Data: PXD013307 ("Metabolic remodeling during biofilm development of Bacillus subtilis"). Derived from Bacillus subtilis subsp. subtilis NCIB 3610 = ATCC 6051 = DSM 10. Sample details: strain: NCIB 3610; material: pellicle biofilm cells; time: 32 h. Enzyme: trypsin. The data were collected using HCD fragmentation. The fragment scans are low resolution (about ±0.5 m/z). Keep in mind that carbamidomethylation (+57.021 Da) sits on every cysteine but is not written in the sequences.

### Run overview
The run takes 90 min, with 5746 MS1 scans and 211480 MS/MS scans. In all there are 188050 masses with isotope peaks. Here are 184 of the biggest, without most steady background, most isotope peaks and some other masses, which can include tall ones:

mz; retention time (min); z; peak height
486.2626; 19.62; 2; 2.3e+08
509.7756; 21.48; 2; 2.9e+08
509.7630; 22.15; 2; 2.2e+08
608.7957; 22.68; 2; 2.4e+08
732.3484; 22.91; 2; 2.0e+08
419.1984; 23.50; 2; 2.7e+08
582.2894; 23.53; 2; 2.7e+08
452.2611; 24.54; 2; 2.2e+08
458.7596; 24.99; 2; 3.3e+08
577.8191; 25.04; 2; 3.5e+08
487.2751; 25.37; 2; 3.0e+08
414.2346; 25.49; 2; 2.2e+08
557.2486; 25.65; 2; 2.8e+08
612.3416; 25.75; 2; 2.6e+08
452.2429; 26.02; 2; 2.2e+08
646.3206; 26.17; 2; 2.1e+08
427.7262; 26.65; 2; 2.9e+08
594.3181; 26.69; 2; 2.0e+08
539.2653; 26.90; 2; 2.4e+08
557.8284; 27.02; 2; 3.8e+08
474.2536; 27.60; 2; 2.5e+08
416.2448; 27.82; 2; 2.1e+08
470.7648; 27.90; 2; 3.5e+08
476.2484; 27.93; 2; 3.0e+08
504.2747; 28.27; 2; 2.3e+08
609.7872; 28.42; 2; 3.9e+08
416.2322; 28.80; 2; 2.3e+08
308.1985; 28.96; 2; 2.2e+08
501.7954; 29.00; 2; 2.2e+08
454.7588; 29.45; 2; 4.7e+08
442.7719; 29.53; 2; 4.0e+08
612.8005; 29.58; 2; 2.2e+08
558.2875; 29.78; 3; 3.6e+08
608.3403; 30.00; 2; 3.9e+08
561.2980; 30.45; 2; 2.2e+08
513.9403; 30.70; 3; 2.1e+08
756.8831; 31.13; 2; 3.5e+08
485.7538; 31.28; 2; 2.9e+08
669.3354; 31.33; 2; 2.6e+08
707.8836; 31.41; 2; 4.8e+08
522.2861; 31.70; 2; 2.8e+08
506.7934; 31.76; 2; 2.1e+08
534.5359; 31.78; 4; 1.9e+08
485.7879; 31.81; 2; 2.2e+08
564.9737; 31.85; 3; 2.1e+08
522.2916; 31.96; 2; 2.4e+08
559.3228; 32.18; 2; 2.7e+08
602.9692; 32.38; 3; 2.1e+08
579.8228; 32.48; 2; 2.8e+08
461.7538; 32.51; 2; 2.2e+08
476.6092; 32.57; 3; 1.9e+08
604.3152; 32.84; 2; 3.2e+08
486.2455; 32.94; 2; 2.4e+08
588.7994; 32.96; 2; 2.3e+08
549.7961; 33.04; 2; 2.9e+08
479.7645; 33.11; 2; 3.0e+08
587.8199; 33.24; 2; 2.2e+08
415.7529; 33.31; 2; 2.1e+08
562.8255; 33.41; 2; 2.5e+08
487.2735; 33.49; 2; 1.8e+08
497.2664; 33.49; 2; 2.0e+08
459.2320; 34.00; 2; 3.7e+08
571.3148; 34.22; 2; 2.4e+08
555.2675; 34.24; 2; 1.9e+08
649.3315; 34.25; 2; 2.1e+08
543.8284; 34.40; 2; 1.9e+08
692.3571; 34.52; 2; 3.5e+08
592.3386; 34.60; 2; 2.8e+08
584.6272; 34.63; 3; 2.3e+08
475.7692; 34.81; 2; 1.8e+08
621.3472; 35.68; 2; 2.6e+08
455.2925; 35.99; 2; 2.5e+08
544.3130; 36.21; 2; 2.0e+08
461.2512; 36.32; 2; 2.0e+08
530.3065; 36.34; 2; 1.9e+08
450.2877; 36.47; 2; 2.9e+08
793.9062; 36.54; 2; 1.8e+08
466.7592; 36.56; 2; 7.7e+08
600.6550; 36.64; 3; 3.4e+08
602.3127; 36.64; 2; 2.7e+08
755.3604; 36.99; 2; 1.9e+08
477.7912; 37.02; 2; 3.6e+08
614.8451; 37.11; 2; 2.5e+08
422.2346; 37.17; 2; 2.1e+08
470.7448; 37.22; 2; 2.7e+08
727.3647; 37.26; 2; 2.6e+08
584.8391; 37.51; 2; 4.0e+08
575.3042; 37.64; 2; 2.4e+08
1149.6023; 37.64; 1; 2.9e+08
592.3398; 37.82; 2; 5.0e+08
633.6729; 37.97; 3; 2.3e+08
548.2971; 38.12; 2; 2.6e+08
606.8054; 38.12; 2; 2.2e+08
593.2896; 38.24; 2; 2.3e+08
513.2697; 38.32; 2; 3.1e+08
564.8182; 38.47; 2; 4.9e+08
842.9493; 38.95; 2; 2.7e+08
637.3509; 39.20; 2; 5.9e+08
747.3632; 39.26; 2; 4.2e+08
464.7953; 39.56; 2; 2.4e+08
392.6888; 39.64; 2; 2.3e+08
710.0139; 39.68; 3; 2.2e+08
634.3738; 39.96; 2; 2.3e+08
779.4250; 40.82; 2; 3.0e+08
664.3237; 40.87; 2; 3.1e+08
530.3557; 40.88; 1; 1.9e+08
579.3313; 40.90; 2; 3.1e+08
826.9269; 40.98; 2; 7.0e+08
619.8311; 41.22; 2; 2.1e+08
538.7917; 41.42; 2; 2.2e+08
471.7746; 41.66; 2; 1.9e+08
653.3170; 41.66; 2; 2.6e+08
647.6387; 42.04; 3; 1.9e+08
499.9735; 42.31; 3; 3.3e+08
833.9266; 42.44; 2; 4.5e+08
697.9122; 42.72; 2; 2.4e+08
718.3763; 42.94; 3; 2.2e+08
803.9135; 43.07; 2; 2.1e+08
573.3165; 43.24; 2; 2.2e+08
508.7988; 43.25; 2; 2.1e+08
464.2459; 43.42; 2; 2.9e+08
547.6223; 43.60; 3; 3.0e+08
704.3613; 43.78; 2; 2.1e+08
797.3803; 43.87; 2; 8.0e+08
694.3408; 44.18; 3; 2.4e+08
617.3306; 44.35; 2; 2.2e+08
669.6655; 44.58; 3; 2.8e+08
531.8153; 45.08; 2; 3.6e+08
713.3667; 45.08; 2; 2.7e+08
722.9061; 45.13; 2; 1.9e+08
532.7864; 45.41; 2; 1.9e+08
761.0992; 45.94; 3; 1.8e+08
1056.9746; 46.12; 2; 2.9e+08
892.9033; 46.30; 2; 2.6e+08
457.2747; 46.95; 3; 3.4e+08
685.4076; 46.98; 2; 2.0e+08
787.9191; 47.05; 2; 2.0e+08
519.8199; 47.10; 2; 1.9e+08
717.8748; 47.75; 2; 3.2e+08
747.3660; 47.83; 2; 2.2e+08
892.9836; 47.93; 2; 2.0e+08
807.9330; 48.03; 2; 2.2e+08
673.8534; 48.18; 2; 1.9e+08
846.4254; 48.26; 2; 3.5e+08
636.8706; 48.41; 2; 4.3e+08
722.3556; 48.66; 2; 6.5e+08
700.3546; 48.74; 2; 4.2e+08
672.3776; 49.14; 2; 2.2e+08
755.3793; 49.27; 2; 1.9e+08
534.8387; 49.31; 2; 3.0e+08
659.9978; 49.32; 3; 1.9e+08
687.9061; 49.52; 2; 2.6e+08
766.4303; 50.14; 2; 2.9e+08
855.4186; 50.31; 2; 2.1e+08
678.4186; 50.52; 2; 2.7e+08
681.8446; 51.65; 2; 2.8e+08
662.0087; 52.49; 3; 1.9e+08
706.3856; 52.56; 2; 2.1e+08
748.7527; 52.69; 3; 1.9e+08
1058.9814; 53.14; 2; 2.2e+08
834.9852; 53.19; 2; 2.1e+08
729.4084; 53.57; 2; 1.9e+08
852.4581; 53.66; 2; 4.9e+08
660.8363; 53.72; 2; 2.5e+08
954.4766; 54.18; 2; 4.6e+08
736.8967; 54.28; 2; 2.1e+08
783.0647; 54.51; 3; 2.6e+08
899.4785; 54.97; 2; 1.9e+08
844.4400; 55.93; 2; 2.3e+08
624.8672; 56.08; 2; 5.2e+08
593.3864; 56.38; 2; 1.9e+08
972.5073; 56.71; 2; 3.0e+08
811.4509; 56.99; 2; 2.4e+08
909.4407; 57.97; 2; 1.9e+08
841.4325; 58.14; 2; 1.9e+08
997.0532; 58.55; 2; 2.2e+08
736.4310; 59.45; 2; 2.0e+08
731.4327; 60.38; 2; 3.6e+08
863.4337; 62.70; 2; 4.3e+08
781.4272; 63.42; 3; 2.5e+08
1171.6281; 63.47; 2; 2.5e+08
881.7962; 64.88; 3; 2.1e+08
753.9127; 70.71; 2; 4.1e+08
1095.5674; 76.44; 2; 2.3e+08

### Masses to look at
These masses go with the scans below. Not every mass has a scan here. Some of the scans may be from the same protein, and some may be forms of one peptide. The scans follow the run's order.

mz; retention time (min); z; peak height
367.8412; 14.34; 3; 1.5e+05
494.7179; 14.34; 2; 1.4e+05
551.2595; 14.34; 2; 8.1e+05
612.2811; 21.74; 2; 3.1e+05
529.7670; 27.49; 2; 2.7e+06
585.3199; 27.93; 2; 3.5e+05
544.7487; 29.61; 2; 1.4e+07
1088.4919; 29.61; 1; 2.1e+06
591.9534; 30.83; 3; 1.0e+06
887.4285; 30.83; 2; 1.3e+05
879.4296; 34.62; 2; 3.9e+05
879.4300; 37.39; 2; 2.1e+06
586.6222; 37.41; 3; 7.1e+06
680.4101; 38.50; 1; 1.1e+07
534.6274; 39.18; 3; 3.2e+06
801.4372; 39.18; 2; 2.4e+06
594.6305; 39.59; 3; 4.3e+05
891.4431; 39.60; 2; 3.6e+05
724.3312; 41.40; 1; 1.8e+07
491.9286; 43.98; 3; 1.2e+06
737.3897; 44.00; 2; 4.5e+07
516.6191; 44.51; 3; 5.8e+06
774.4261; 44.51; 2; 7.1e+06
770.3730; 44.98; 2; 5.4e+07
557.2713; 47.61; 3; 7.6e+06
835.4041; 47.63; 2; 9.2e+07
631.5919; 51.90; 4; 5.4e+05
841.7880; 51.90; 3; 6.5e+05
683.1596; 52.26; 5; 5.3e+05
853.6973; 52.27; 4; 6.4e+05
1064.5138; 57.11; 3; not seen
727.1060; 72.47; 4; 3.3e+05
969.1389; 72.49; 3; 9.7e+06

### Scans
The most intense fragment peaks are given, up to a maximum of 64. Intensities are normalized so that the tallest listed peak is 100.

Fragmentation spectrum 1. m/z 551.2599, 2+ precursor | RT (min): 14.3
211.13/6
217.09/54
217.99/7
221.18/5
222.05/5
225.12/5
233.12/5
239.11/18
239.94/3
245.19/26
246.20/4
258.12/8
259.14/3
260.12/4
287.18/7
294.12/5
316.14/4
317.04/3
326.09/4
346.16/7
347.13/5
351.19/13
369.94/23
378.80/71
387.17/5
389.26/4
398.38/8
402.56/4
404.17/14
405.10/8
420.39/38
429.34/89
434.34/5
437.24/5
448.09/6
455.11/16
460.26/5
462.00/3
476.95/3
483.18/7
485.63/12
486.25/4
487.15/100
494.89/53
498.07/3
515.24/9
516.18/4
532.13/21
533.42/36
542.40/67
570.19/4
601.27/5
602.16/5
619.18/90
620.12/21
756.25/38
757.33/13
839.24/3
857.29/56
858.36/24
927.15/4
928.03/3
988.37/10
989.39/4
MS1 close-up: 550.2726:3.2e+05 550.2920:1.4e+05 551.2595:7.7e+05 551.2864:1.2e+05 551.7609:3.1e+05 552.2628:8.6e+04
Annotation:
ion	m/z
y6	619.18
y8(2+)	429.34
y7(2+)	378.80
precursor-H2O(2+)	542.40
y8	857.29
a2	217.09
y9(2+)	494.89
y7	756.25
b2	245.19
y8 iso1	858.36
y5	532.13
y6 iso1	620.12
a4 or b9-H2O(2+)	455.11
y4	404.17
y7 iso1	757.33
y9-H2O(2+)	485.63
y9	988.37
y5-NH3	515.24
b3	346.16
b4	483.18
y4-NH3	387.17
y3	347.13
y6-H2O	601.27
y9 iso1	989.39
b5	570.19
y5-NH3 iso1	516.18
y8-H2O	839.24
Match: IMTHSQGGDR
Assignment confidence: secure

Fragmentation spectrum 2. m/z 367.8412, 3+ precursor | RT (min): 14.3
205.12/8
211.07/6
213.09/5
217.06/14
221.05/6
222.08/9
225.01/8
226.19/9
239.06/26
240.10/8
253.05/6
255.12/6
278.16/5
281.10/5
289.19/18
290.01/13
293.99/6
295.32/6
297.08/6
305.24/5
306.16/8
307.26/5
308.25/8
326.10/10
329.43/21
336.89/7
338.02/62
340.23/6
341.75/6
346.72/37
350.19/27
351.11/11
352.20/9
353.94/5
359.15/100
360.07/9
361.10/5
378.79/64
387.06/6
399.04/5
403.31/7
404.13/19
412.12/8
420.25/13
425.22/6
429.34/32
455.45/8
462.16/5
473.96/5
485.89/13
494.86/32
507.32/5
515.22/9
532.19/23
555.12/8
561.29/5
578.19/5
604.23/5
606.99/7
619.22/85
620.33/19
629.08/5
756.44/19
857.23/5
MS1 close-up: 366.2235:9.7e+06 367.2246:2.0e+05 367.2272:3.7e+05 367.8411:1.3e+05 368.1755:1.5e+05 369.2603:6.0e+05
The same neutral mass as scan 1, at another charge and at about the same time. The peaks in common include scan 1's y4, y5, y6, y7(2+), y8(2+) and y9(2+).
Annotation:
ion	m/z
y6	619.22
y7(2+)	378.79
y8(2+)	429.34
y9(2+)	494.86
y5	532.19
y6 iso1	620.33
y4	404.13
a2	217.06
y8-H2O(2+)	420.25
y9-H2O(2+)	485.89
y5-NH3	515.22
Match: IMTHSQGGDR
Assignment confidence: secure

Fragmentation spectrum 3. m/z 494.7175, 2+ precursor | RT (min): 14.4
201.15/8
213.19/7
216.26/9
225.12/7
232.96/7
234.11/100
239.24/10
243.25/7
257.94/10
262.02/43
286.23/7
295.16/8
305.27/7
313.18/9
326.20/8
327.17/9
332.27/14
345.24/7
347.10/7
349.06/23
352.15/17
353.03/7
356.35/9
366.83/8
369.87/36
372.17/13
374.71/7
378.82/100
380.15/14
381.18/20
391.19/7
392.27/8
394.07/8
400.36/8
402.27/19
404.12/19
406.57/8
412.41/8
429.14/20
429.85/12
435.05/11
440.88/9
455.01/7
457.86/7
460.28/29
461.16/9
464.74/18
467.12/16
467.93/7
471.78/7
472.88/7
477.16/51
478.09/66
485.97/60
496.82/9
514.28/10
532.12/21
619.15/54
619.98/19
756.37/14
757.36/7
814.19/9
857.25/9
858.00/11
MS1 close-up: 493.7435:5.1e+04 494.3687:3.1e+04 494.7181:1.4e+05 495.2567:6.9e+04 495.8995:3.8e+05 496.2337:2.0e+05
Against scan 2, this peptide measures about 113.08 Da lighter. The two peak together, so the shorter may have broken off the longer in the ion source. The peaks in common include scan 2's y4, y5, y6 and y7(2+).
Annotation:
ion	m/z
y7(2+)	378.82
precursor-H2O(2+)	485.97
y6	619.15
b3 or y7-H2O(2+)	369.87
y5	532.12
y4	404.12
y6 iso1	619.98
y7	756.37
b8	814.19
y8	857.25
y7 iso1	757.36
b2	232.96
y3	347.10
Match: MTHSQGGDR
Assignment confidence: secure

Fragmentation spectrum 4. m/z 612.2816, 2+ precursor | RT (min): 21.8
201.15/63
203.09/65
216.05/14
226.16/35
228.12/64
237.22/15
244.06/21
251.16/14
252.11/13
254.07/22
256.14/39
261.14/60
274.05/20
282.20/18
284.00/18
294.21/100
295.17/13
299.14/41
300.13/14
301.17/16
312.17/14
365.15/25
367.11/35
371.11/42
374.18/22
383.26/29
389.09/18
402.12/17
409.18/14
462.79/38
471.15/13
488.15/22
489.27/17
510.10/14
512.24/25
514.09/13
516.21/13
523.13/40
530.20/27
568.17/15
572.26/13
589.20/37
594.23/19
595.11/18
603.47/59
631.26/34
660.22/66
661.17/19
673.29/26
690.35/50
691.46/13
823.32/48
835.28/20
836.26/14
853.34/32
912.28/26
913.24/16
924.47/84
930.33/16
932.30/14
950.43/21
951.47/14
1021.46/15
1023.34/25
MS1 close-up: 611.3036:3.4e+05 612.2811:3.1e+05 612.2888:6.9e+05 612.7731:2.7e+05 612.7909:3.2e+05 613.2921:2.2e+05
Annotation:
ion	m/z
b2	203.09
y2	261.14
precursor-H2O(2+)	603.47
y6	690.35
b4	371.11
b3-H2O	256.14
y5	589.20
y7	853.34
y6-NH3	673.29
y4	488.15
y3	374.18
y2-NH3	244.06
y8	950.43
b3	274.05
y9	1021.46
y8 iso1	951.47
y5-NH3	572.26
b5-H2O	516.21
y6 iso1	691.46
Match: SDAD[-18.0106]YTTNLNK
Assignment confidence: probable

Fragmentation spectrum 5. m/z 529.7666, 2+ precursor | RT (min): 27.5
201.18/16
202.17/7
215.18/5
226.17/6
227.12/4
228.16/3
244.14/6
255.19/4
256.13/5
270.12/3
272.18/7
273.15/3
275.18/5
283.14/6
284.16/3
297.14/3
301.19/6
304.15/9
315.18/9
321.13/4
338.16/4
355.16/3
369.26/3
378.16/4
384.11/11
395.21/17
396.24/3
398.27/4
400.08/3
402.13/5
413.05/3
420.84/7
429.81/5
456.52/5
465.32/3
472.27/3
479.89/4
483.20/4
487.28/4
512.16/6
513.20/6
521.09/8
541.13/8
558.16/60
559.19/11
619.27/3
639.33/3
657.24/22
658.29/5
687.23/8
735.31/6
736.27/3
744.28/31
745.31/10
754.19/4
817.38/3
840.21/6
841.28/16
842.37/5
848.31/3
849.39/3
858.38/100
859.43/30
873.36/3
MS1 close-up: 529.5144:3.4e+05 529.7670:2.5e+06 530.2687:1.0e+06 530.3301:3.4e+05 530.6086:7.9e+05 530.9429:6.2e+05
Annotation:
ion	m/z
y7	858.38
y4	558.16
y6	744.28
y7 iso1	859.43
y5	657.24
y3	395.21
b2	201.18
y7-NH3	841.28
y4 iso1	559.19
b4-H2O	384.11
y6 iso1	745.31
b3	315.18
y4-NH3	541.13
precursor-H2O(2+)	521.09
y7-NH3 iso1	842.37
b4	402.13
y5 iso1	658.29
y3-NH3	378.16
b5-H2O	483.20
y2-NH3	321.13
y2	338.16
b3-H2O	297.14
y3 iso1	396.24
Match: SINSVYGYR
Assignment confidence: secure

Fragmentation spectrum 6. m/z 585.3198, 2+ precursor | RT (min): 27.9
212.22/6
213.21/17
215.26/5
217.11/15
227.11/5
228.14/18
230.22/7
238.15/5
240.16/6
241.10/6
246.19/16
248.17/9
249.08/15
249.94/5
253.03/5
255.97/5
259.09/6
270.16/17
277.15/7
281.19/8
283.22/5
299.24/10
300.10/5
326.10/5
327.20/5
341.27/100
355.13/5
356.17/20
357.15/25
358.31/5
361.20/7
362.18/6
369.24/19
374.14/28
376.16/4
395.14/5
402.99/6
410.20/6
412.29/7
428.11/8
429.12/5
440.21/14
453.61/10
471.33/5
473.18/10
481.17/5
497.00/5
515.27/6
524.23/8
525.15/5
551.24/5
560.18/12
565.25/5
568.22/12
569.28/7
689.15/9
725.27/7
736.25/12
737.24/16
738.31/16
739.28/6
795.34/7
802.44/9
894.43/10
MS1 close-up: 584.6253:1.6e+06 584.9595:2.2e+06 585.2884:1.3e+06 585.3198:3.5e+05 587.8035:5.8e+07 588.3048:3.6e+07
Annotation: none made
Match: no reliable match

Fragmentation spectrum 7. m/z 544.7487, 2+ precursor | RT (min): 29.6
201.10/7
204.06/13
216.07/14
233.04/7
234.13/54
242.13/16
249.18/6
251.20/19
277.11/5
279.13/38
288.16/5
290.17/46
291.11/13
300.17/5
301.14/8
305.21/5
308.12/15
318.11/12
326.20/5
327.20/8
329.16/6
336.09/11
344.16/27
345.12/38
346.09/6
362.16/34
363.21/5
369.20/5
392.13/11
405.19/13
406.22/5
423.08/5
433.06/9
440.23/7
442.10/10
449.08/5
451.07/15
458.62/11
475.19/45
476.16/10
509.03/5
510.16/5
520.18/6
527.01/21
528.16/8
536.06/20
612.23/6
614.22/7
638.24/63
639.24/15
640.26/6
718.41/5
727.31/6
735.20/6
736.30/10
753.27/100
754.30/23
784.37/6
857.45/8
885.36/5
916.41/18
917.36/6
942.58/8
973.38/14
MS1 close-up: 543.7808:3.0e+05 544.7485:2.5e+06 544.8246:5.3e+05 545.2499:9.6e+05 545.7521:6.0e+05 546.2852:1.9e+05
Annotation:
ion	m/z
y6	753.27
y5	638.24
y2	234.13
y4	475.19
y3-NH3	345.12
y3	362.16
y3-H2O	344.16
y6 iso1	754.30
y7	916.41
b4	451.07
y5 iso1	639.24
a3	308.12
y2-H2O	216.07
y8	973.38
b3-H2O	318.11
y7(2+)	458.62
b3	336.09
y4 iso1	476.16
y6-NH3	736.30
b4-H2O	433.06
b5	614.22
y7 iso1	917.36
b6	727.31
y6-H2O	735.20
a4	423.08
y3 iso1	363.21
Match: N[+0.9840]GYDYLQSK
Assignment confidence: secure

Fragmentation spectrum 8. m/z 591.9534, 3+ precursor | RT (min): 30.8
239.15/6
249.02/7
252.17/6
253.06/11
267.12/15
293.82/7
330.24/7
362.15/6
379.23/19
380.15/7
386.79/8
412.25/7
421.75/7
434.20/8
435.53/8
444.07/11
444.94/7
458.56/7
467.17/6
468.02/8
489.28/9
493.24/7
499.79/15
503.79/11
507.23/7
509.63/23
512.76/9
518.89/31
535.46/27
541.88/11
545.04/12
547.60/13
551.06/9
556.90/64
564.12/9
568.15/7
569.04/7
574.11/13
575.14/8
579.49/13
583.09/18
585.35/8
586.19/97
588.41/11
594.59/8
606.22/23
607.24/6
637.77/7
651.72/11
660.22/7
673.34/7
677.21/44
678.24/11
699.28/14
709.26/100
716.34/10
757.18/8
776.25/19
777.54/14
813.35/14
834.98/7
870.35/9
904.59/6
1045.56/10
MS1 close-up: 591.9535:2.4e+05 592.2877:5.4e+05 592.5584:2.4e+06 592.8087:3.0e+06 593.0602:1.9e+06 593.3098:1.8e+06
Annotation:
ion	m/z
precursor-H2O(3+)	586.19
y6	677.21
y9(2+)	509.63
y5	606.22
y7	776.25
b6(2+)	379.23
b8(2+)	499.79
b4	545.04
y6 iso1	678.24
b7	870.35
b7(2+)	435.53
y3	434.20
b6	757.18
y6-NH3	660.22
y5 iso1	607.24
Match: IM[+15.9949]HM[+15.9949]PDLQVAATCVR
Assignment confidence: secure

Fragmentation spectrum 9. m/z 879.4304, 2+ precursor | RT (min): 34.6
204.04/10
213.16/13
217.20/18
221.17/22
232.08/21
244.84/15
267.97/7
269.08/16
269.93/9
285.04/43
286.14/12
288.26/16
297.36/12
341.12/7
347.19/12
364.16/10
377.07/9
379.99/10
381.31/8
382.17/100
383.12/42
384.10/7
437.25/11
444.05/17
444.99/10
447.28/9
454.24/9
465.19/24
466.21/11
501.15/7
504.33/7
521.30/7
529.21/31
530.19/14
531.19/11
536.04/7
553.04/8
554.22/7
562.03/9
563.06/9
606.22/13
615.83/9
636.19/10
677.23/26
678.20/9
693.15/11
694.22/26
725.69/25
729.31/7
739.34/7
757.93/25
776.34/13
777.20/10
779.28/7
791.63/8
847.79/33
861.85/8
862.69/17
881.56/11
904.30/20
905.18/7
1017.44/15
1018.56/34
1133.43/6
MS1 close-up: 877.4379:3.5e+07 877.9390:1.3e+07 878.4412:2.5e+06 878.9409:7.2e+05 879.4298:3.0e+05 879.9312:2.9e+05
Relative to scan 8, the neutral mass is about 15.99 Da lighter. The peaks in common include that scan's y5, y6 and y7. Moved by the same mass: scan 8's b4 to 529.21.
Annotation:
ion	m/z
b3	382.17
b4	529.21
y6	677.23
y8	904.30
y9	1017.44
b4 iso1	530.19
y7	776.34
y5	606.22
b3-H2O	364.16
y6 iso1	678.20
y8 iso1	905.18
a4	501.15
Match: IMHM[+15.9949]PDLQVAATCVR
Assignment confidence: secure

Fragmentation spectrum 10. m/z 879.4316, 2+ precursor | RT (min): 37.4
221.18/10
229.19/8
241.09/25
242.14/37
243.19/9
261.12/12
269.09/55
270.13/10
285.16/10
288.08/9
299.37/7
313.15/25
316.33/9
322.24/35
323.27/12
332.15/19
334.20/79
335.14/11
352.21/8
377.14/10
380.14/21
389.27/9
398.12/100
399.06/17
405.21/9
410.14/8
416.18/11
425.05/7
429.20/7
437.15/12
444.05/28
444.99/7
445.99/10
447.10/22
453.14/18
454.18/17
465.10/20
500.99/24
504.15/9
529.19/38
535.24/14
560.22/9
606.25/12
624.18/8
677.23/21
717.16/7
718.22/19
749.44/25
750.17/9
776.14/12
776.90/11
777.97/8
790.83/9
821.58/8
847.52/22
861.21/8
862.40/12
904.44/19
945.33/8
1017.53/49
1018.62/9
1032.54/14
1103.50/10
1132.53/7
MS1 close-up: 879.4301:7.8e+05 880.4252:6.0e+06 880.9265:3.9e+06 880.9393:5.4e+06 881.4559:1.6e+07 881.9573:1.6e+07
The same precursor as scan 9, but 3 min later. A modification may sit on another residue here, which would move the fragments between the two sites. Shared peaks include that scan's b4, y5, y6, y8 and y9.
Annotation:
ion	m/z
b3	398.12
y9	1017.53
b4	529.19
y13(2+)	749.44
b3-H2O	380.14
y6	677.23
y8	904.44
b3 iso1	399.06
y4	535.24
y5	606.25
b2	261.12
y3-H2O	416.18
y9 iso1	1018.62
y10	1132.53
Match: IM[+15.9949]HMPDLQVAATCVR
Assignment confidence: secure

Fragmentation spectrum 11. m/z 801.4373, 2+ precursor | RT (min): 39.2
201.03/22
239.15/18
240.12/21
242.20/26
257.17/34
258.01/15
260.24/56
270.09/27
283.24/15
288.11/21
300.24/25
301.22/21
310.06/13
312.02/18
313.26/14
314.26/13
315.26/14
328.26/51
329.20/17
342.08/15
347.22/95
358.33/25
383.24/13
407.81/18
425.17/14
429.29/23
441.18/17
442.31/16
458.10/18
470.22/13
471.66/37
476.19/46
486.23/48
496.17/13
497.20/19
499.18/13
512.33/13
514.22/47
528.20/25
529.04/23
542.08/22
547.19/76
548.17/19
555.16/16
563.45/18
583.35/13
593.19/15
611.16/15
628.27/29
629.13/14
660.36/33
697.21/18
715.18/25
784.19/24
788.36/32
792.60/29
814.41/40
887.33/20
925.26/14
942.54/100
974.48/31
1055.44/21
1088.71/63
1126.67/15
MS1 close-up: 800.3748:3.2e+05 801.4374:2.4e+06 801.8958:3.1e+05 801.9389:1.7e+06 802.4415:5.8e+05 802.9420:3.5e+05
Annotation:
ion	m/z
b9	942.54
y3	347.22
y5	547.19
y10	1088.71
y2	260.24
b4	328.26
a5	486.23
b5	514.22
y4	476.19
b8	814.41
b9(2+)	471.66
b3	257.17
y6	660.36
y7	788.36
y9	974.48
b6	628.27
precursor-H2O(2+)	792.60
y2-H2O	242.20
b7	715.18
a4	300.24
b10	1055.44
b3-NH3	240.12
y8	887.33
b5-NH3	497.20
y5 iso1	548.17
b3-H2O	239.15
b7-H2O	697.21
b11	1126.67
b6-NH3	611.16
b6 iso1	629.13
b4-H2O	310.06
b5-H2O	496.17
Match: KGAAWNSVQIAESLK
Assignment confidence: secure

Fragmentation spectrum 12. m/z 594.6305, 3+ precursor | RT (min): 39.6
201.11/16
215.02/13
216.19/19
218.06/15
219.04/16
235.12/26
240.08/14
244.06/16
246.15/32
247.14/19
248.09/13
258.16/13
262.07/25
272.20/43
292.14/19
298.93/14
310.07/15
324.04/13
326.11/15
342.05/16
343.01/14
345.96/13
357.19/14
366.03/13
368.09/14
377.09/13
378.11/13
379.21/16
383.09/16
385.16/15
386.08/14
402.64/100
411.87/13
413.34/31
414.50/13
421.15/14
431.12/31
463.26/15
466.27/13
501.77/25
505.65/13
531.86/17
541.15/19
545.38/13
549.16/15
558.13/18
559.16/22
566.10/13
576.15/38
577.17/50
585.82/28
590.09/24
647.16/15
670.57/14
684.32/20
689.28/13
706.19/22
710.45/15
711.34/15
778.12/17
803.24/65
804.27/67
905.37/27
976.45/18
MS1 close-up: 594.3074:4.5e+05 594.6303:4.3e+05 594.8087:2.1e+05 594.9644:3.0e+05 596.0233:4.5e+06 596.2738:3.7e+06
Annotation:
ion	m/z
y8(2+)	402.64
y8	804.27
b5	576.15
y9	905.37
y2	262.07
y6	590.09
b5-NH3 or y11-H2O(2+)	559.16
b5-H2O	558.13
y2-H2O	244.06
b6	647.16
y3	377.09
b6(2+)	324.04
y7	689.28
a2	215.02
Match: NKFSVAMVTDVGGVDDK
Assignment confidence: secure

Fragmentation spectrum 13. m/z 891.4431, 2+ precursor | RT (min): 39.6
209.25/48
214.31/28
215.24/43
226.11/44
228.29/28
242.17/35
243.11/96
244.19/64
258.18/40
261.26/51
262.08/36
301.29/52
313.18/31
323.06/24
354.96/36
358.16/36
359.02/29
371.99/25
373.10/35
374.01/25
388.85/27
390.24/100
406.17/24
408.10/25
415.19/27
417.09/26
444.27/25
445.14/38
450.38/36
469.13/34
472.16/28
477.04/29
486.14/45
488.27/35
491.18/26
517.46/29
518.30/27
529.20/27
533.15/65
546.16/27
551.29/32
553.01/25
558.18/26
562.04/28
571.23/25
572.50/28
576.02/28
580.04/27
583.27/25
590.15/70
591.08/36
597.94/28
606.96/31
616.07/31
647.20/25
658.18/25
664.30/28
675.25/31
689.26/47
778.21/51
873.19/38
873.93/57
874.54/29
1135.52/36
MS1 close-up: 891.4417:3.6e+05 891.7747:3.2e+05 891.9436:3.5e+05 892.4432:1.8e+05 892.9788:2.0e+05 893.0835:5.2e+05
The same neutral mass as scan 12, in a different charge state and at about the same time. The peaks in common include scan 12's b6, y2, y6 and y7.
Annotation:
ion	m/z
b3	390.24
b2	243.11
y6	590.15
y5	533.15
b7	778.21
y7	689.26
y6 iso1	591.08
y2	262.08
y11	1135.52
b3-NH3	373.10
b4	477.04
b5-H2O	558.18
y9-H2O(2+)	444.27
b6	647.20
Match: NKFSVAMVTDVGGVDDK
Assignment confidence: secure

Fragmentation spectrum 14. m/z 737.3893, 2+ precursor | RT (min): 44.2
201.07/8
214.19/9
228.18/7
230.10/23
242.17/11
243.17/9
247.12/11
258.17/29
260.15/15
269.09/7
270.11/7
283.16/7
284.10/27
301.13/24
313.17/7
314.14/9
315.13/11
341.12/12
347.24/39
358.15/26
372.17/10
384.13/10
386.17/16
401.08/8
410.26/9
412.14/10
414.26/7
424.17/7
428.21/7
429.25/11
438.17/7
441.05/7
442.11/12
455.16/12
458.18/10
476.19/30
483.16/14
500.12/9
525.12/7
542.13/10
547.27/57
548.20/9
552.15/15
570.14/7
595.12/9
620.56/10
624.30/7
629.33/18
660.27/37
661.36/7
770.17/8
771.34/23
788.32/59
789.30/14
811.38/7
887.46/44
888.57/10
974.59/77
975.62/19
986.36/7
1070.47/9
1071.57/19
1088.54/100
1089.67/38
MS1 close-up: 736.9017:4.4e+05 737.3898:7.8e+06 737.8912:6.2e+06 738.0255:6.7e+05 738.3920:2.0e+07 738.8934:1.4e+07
Compared with scan 11, the neutral mass is about 128.10 Da lighter. Recurring here: that scan's y3, y4, y5, y6, y7, y8, y9 and y10. Shifted by that mass: scan 11's b5 to 386.17 (b4 here), b6 to 500.12 (b5 here).
Annotation:
ion	m/z
y10	1088.54
y9	974.59
y7	788.32
y5	547.27
y8	887.46
y3	347.24
y10 iso1	1089.67
y6	660.27
y4	476.19
a4	358.15
y7-NH3	771.34
y9 iso1	975.62
b4	386.17
y2	260.15
b5-NH3	483.16
y7 iso1	789.30
y2-H2O	242.17
y8 iso1	888.57
y4-H2O	458.18
b5	500.12
y5 iso1	548.20
b6-NH3	570.14
y6 iso1	661.36
Match: GAAWNSVQIAESLK
Assignment confidence: secure

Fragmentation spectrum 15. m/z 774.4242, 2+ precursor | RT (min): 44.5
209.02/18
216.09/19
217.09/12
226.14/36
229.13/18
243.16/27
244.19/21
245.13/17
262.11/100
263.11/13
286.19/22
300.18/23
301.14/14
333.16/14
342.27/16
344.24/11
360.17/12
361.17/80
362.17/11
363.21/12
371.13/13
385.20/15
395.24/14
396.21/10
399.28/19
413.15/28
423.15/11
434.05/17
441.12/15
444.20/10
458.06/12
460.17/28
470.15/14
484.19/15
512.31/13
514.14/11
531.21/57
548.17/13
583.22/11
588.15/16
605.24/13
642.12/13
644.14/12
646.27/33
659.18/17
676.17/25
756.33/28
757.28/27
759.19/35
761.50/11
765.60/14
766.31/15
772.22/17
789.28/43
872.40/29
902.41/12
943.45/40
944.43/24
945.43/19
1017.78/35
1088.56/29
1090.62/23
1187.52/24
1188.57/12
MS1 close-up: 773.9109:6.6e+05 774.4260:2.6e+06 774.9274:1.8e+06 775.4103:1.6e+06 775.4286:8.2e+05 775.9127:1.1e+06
Annotation:
ion	m/z
y2	262.11
y3	361.17
y5	531.21
b7	789.28
y9	943.45
b2-NH3	226.14
y7	759.19
y6	646.27
b10	1088.56
y8	872.40
y4	460.17
b2	243.16
b6	676.17
y9 iso1	944.43
b11	1187.52
y10	1090.62
b6-NH3	659.18
b7-NH3	772.22
b5-NH3	588.15
b4-NH3	441.12
precursor-H2O(2+)	765.60
b5	605.24
b11 iso1	1188.57
b8	902.41
b4	458.06
b3	344.24
y3 iso1	362.17
y5-NH3	514.14
Match: KNTNFAIIDAVVDK
Assignment confidence: secure

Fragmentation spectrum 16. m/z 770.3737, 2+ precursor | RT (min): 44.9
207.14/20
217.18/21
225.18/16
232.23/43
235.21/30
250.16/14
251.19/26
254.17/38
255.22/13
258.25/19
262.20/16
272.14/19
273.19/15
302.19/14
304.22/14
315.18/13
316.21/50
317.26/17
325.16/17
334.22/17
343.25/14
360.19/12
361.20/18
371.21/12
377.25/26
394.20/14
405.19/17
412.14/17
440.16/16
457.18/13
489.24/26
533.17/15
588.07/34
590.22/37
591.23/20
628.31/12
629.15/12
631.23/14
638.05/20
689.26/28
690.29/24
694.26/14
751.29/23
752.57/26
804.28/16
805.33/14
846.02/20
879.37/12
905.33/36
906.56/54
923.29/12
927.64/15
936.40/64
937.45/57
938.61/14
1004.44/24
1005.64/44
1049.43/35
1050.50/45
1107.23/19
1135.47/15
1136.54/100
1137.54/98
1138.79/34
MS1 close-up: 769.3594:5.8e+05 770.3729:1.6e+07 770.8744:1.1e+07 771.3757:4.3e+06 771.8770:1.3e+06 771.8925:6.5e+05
Compared with scan 12, the neutral mass is about 242.14 Da lighter. Recurring here: that scan's y2, y6, y7, y8 and y9. Shifted by that mass: scan 12's b5 to 334.22 (b3 here), b6 to 405.19 (b4 here).
Annotation:
ion	m/z
b3-H2O	316.21
y6	590.22
y9	905.33
b2	235.21
y7	689.26
y3 or a4	377.25
y10	1004.44
a2	207.14
b4	405.19
b3	334.22
y8	804.28
y2	262.20
y5	533.17
y11	1135.47
Match: FSVAMVTDVGGVDDK
Assignment confidence: secure

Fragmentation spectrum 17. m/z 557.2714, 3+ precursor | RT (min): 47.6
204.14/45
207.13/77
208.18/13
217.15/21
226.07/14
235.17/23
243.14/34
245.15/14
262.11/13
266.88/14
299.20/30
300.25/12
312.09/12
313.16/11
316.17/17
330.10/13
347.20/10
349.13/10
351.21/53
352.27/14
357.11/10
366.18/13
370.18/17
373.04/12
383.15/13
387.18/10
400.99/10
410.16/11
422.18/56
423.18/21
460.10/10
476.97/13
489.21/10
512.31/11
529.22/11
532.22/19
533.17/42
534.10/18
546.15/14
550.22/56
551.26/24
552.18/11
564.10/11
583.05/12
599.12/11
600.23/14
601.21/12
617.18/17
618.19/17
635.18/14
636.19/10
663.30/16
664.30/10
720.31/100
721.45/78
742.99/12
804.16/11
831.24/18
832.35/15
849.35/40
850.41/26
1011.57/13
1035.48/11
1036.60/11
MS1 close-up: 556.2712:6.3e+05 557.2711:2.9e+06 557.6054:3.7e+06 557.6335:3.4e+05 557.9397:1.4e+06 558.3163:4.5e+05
Annotation:
ion	m/z
y7	720.31
a2	207.13
y5	550.22
y4	422.18
y3	351.21
y2	204.14
y5-NH3	533.17
y8	849.35
y8 iso1	850.41
y5 iso1	551.26
y4 iso1	423.18
y5-H2O	532.22
y5-NH3 iso1	534.10
b6-NH3	618.19
b6-H2O	617.18
y6	663.30
y3 iso1	352.27
b5-H2O	546.15
b6	635.18
b5	564.10
y9	1035.48
b4-NH3	460.10
b3	349.13
Match: SFNQSAWEGIQAFGK
Assignment confidence: secure

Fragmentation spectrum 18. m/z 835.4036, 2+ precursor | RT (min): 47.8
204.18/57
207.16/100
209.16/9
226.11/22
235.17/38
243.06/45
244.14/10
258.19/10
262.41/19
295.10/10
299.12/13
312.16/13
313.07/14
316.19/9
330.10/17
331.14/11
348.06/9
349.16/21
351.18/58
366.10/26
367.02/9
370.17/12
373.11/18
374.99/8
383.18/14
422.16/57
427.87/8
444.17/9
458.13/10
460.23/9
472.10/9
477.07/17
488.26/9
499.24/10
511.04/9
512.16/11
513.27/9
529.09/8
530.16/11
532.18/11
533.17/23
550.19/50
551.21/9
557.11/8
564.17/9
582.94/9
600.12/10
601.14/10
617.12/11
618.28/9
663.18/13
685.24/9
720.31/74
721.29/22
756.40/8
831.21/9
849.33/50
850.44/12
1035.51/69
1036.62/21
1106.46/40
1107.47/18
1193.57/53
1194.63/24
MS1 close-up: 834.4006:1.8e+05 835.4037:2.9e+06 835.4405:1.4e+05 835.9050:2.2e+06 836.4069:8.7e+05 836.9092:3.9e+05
Same neutral mass as scan 17, in a different charge state and at about the same time. Shared peaks include that scan's y2, y3, y4, y5, y6, y7, y8 and y9.
Annotation:
ion	m/z
a2	207.16
y7	720.31
y9	1035.51
y3	351.18
y4	422.16
y2	204.18
y11	1193.57
y5	550.19
y8	849.33
y10	1106.46
b2	235.17
y11 iso1	1194.63
y5-NH3	533.17
y7 iso1	721.29
b3	349.16
y9 iso1	1036.62
y10 iso1	1107.47
b4	477.07
y6	663.18
y8 iso1	850.44
b6-H2O	617.12
y5-H2O	532.18
y5 iso1	551.21
b4-NH3	460.23
b5	564.17
Match: SFNQSAWEGIQAFGK
Assignment confidence: secure

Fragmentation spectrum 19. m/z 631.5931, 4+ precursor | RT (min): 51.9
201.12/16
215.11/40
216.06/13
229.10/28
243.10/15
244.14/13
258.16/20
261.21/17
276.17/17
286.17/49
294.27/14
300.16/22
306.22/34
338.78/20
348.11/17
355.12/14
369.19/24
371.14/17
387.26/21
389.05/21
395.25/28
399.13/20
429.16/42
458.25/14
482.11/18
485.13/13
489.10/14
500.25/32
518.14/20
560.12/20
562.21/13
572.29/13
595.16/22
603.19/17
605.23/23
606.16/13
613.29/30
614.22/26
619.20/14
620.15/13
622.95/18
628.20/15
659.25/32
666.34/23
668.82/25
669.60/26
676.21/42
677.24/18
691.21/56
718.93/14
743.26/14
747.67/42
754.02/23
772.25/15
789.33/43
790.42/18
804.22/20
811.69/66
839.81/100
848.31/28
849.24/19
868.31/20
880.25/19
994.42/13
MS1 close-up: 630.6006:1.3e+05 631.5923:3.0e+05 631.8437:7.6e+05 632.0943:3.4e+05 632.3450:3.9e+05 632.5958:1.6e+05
Relative to scan 15, the neutral mass is about 975.51 Da heavier. The peaks in common include that scan's b2, b4, b5, b6 and b7.
Annotation:
ion	m/z
y15(2+)	811.69
b7	789.33
b6	676.21
a2	215.11
b6-NH3	659.25
y3 or b7(2+)	395.25
y12(2+)	668.82
y6	666.34
b5	605.23
y14(2+)	754.02
y5	595.16
b6(2+)	338.78
b7 iso1	790.42
b6 iso1	677.24
b2	243.10
y11(2+)	619.20
b4	458.25
y9	994.42
Match: KNTNFAIIDAVVDKDNVASITFK
Assignment confidence: secure

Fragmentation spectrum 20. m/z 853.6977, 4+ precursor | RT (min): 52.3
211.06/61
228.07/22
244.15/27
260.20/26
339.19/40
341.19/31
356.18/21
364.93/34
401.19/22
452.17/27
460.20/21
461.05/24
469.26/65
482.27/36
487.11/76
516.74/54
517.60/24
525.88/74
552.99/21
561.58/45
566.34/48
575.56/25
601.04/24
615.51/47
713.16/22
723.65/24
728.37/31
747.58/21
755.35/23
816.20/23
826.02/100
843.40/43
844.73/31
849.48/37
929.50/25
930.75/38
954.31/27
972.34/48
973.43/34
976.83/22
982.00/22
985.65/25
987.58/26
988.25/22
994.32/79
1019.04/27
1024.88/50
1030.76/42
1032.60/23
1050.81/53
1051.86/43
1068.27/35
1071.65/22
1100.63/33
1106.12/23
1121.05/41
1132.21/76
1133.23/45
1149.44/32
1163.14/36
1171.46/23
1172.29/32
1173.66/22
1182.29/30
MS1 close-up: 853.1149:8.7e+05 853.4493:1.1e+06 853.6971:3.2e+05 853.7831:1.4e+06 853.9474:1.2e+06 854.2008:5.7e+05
Annotation:
ion	m/z
y17(2+)	994.32
y4	487.11
y19(2+)	1132.21
b10(2+)	525.88
y4-H2O	469.26
b2	211.06
y18(2+)	1050.81
y8	972.34
y5	615.51
y7	843.40
precursor-H2O(4+)	849.48
b9(2+)	482.27
y8 iso1	973.43
b11	1149.44
y6	728.37
b4	452.17
y4(2+)	244.15
y2	260.20
y26(3+)	987.58
y16(2+)	929.50
b11(2+)	575.56
b19(3+)	723.65
b8-H2O	816.20
y19(3+)	755.35
b21(2+)	1171.46
b13(2+)	713.16
y9	1071.65
b20(3+) or b7	747.58
y3-NH3	356.18
Match: LPIQTGHSESVYIEIDRDDATVEDIKNLLK
Assignment confidence: secure

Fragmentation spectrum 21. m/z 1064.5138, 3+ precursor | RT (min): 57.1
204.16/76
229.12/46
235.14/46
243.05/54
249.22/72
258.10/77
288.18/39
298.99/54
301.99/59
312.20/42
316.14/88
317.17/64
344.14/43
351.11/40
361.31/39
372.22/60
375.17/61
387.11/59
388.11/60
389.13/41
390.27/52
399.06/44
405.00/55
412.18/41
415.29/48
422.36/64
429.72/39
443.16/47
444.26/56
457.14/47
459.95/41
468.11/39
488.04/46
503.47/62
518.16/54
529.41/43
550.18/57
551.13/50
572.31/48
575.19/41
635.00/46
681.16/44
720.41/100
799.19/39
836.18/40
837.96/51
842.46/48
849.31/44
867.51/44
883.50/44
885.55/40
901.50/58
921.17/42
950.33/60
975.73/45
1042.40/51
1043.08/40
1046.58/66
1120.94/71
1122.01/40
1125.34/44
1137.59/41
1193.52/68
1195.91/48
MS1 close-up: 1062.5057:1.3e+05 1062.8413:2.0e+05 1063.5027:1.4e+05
Annotation:
ion	m/z
y7	720.41
y2	204.16
y21(2+)	1120.94
y11	1193.52
y4	422.36
b9	950.33
y5	550.18
b4	405.00
b2	235.14
y8	849.31
y3	351.11
b20(2+)	1043.08
Match: FSVAMVTDVGGVDDKSFNQSAWEGIQAFGK isolated at M+1
Assignment confidence: probable

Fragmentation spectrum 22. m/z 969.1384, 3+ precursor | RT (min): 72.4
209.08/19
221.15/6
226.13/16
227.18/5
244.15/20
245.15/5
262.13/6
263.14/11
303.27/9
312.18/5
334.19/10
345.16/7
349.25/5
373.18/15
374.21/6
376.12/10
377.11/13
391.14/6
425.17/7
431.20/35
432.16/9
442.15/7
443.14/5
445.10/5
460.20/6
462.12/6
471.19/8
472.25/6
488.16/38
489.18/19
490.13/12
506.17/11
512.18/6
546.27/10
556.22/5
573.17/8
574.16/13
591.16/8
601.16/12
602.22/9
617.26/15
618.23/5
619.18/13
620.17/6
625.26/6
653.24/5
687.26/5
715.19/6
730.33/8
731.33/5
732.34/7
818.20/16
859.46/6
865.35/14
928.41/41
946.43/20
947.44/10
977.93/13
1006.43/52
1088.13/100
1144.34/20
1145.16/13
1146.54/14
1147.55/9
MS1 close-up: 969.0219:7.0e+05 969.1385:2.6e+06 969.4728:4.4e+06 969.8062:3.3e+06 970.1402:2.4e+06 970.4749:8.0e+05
Annotation:
ion	m/z
y18(2+)	1006.43
y16(2+)	928.41
b4-H2O	488.16
y3	431.20
y8	946.43
y20(2+)	1144.34
b2	244.15
y14(2+)	818.20
b3-H2O	373.18
y5	617.26
y10	1146.54
b5	619.18
y17(2+)	977.93
b5-H2O	601.16
b4	506.17
y4	546.27
y8 iso1	947.44
y3 iso1	432.16
y2	303.27
y10 iso1	1147.55
y6	730.33
a5	591.16
b6	732.34
b6-NH3	715.19
b3	391.14
b5 iso1	620.17
y7	859.46
y5 iso1	618.23
y6 iso1	731.33
Match: ENFDLIYGVGYLMEDSISEIADQRK
Assignment confidence: secure

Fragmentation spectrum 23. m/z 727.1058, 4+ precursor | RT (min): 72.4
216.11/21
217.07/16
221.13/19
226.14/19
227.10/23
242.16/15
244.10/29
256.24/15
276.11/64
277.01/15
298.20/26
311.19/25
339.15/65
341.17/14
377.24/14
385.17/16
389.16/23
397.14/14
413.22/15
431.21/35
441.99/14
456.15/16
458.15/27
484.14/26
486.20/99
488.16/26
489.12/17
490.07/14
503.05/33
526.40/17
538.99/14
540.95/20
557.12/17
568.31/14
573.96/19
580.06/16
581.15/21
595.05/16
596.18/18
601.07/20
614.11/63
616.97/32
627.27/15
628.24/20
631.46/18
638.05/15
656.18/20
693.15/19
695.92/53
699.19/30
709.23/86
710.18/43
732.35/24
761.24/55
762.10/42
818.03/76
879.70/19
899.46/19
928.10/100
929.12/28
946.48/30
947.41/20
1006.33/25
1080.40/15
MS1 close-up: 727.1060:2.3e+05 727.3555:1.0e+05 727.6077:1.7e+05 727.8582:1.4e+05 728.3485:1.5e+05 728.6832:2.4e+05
The same neutral mass as scan 22, at another charge and at about the same time. Recurring here: that scan's b2, b6, y3, y8, y14(2+), y16(2+) and y18(2+).
Annotation:
ion	m/z
y16(2+)	928.10
y14(2+)	818.03
y13(2+)	761.24
y12(2+)	695.92
y3	431.21
y8	946.48
b2	244.10
b4-H2O	488.16
y18(2+)	1006.33
b6	732.35
b2-NH3	227.10
a2 or y3(2+)	216.11
y8 iso1	947.41
y10(2+)	573.96
y15(2+)	899.46
b12(2+)	693.15
y11(2+)	631.46
y3-H2O	413.22
Match: ENFDLIYGVGYLMEDSISEIADQRK
Assignment confidence: secure

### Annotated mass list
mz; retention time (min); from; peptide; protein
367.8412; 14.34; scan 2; IMTHSQGGDR; yfhL
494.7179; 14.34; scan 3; MTHSQGGDR; yfhL
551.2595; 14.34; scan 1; IMTHSQGGDR; yfhL
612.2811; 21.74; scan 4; SDAD[-18.0106]YTTNLNK; nupN
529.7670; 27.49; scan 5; SINSVYGYR; yfhL
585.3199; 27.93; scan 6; unassigned; -
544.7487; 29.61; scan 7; N[+0.9840]GYDYLQSK; nupN
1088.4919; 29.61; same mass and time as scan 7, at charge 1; N[+0.9840]GYDYLQSK; nupN
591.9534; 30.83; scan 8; IM[+15.9949]HM[+15.9949]PDLQVAATCVR; asd
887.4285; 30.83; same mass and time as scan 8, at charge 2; IM[+15.9949]HM[+15.9949]PDLQVAATCVR; asd
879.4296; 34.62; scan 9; IMHM[+15.9949]PDLQVAATCVR; asd
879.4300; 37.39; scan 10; IM[+15.9949]HMPDLQVAATCVR; asd
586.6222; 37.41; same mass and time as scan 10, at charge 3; IM[+15.9949]HMPDLQVAATCVR; asd
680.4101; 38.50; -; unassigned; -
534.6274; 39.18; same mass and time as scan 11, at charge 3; KGAAWNSVQIAESLK; asd
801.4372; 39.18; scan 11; KGAAWNSVQIAESLK; asd
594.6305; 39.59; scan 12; NKFSVAMVTDVGGVDDK; nupN
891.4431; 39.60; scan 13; NKFSVAMVTDVGGVDDK; nupN
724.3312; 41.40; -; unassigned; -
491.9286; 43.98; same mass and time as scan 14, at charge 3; GAAWNSVQIAESLK; asd
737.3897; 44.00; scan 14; GAAWNSVQIAESLK; asd
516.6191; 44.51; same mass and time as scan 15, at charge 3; KNTNFAIIDAVVDK; nupN
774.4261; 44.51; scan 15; KNTNFAIIDAVVDK; nupN
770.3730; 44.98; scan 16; FSVAMVTDVGGVDDK; nupN
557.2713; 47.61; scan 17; SFNQSAWEGIQAFGK; nupN
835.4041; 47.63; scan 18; SFNQSAWEGIQAFGK; nupN
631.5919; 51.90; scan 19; KNTNFAIIDAVVDKDNVASITFK; nupN
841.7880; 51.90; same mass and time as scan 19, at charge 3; KNTNFAIIDAVVDKDNVASITFK; nupN
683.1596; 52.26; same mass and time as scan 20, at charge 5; LPIQTGHSESVYIEIDRDDATVEDIKNLLK; asd
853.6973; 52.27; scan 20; LPIQTGHSESVYIEIDRDDATVEDIKNLLK; asd
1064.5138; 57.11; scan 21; FSVAMVTDVGGVDDKSFNQSAWEGIQAFGK isolated at M+1; nupN
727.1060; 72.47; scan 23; ENFDLIYGVGYLMEDSISEIADQRK; nupN
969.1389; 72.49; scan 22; ENFDLIYGVGYLMEDSISEIADQRK; nupN

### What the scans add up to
- Scans 1, 2, 3 and 5: 3 peptides of Uncharacterized protein YfhL (yfhL, O31580). These scans cover residues 24-32 and 97-106 of its 110 residues.
- Scans 4, 7, 12, 13, 15, 16, 17, 18, 19, 21, 22 and 23: 9 peptides of ABC transporter guanosine-binding protein NupN (nupN, O05252). These scans cover residues 37-68, 77-96 and 100-146 of its 359 residues.
- Scans 8, 9, 10, 11, 14 and 20: 4 peptides of Aspartate-semialdehyde dehydrogenase (asd, Q04797). These scans cover residues 229-273 and 327-341 of its 346 residues.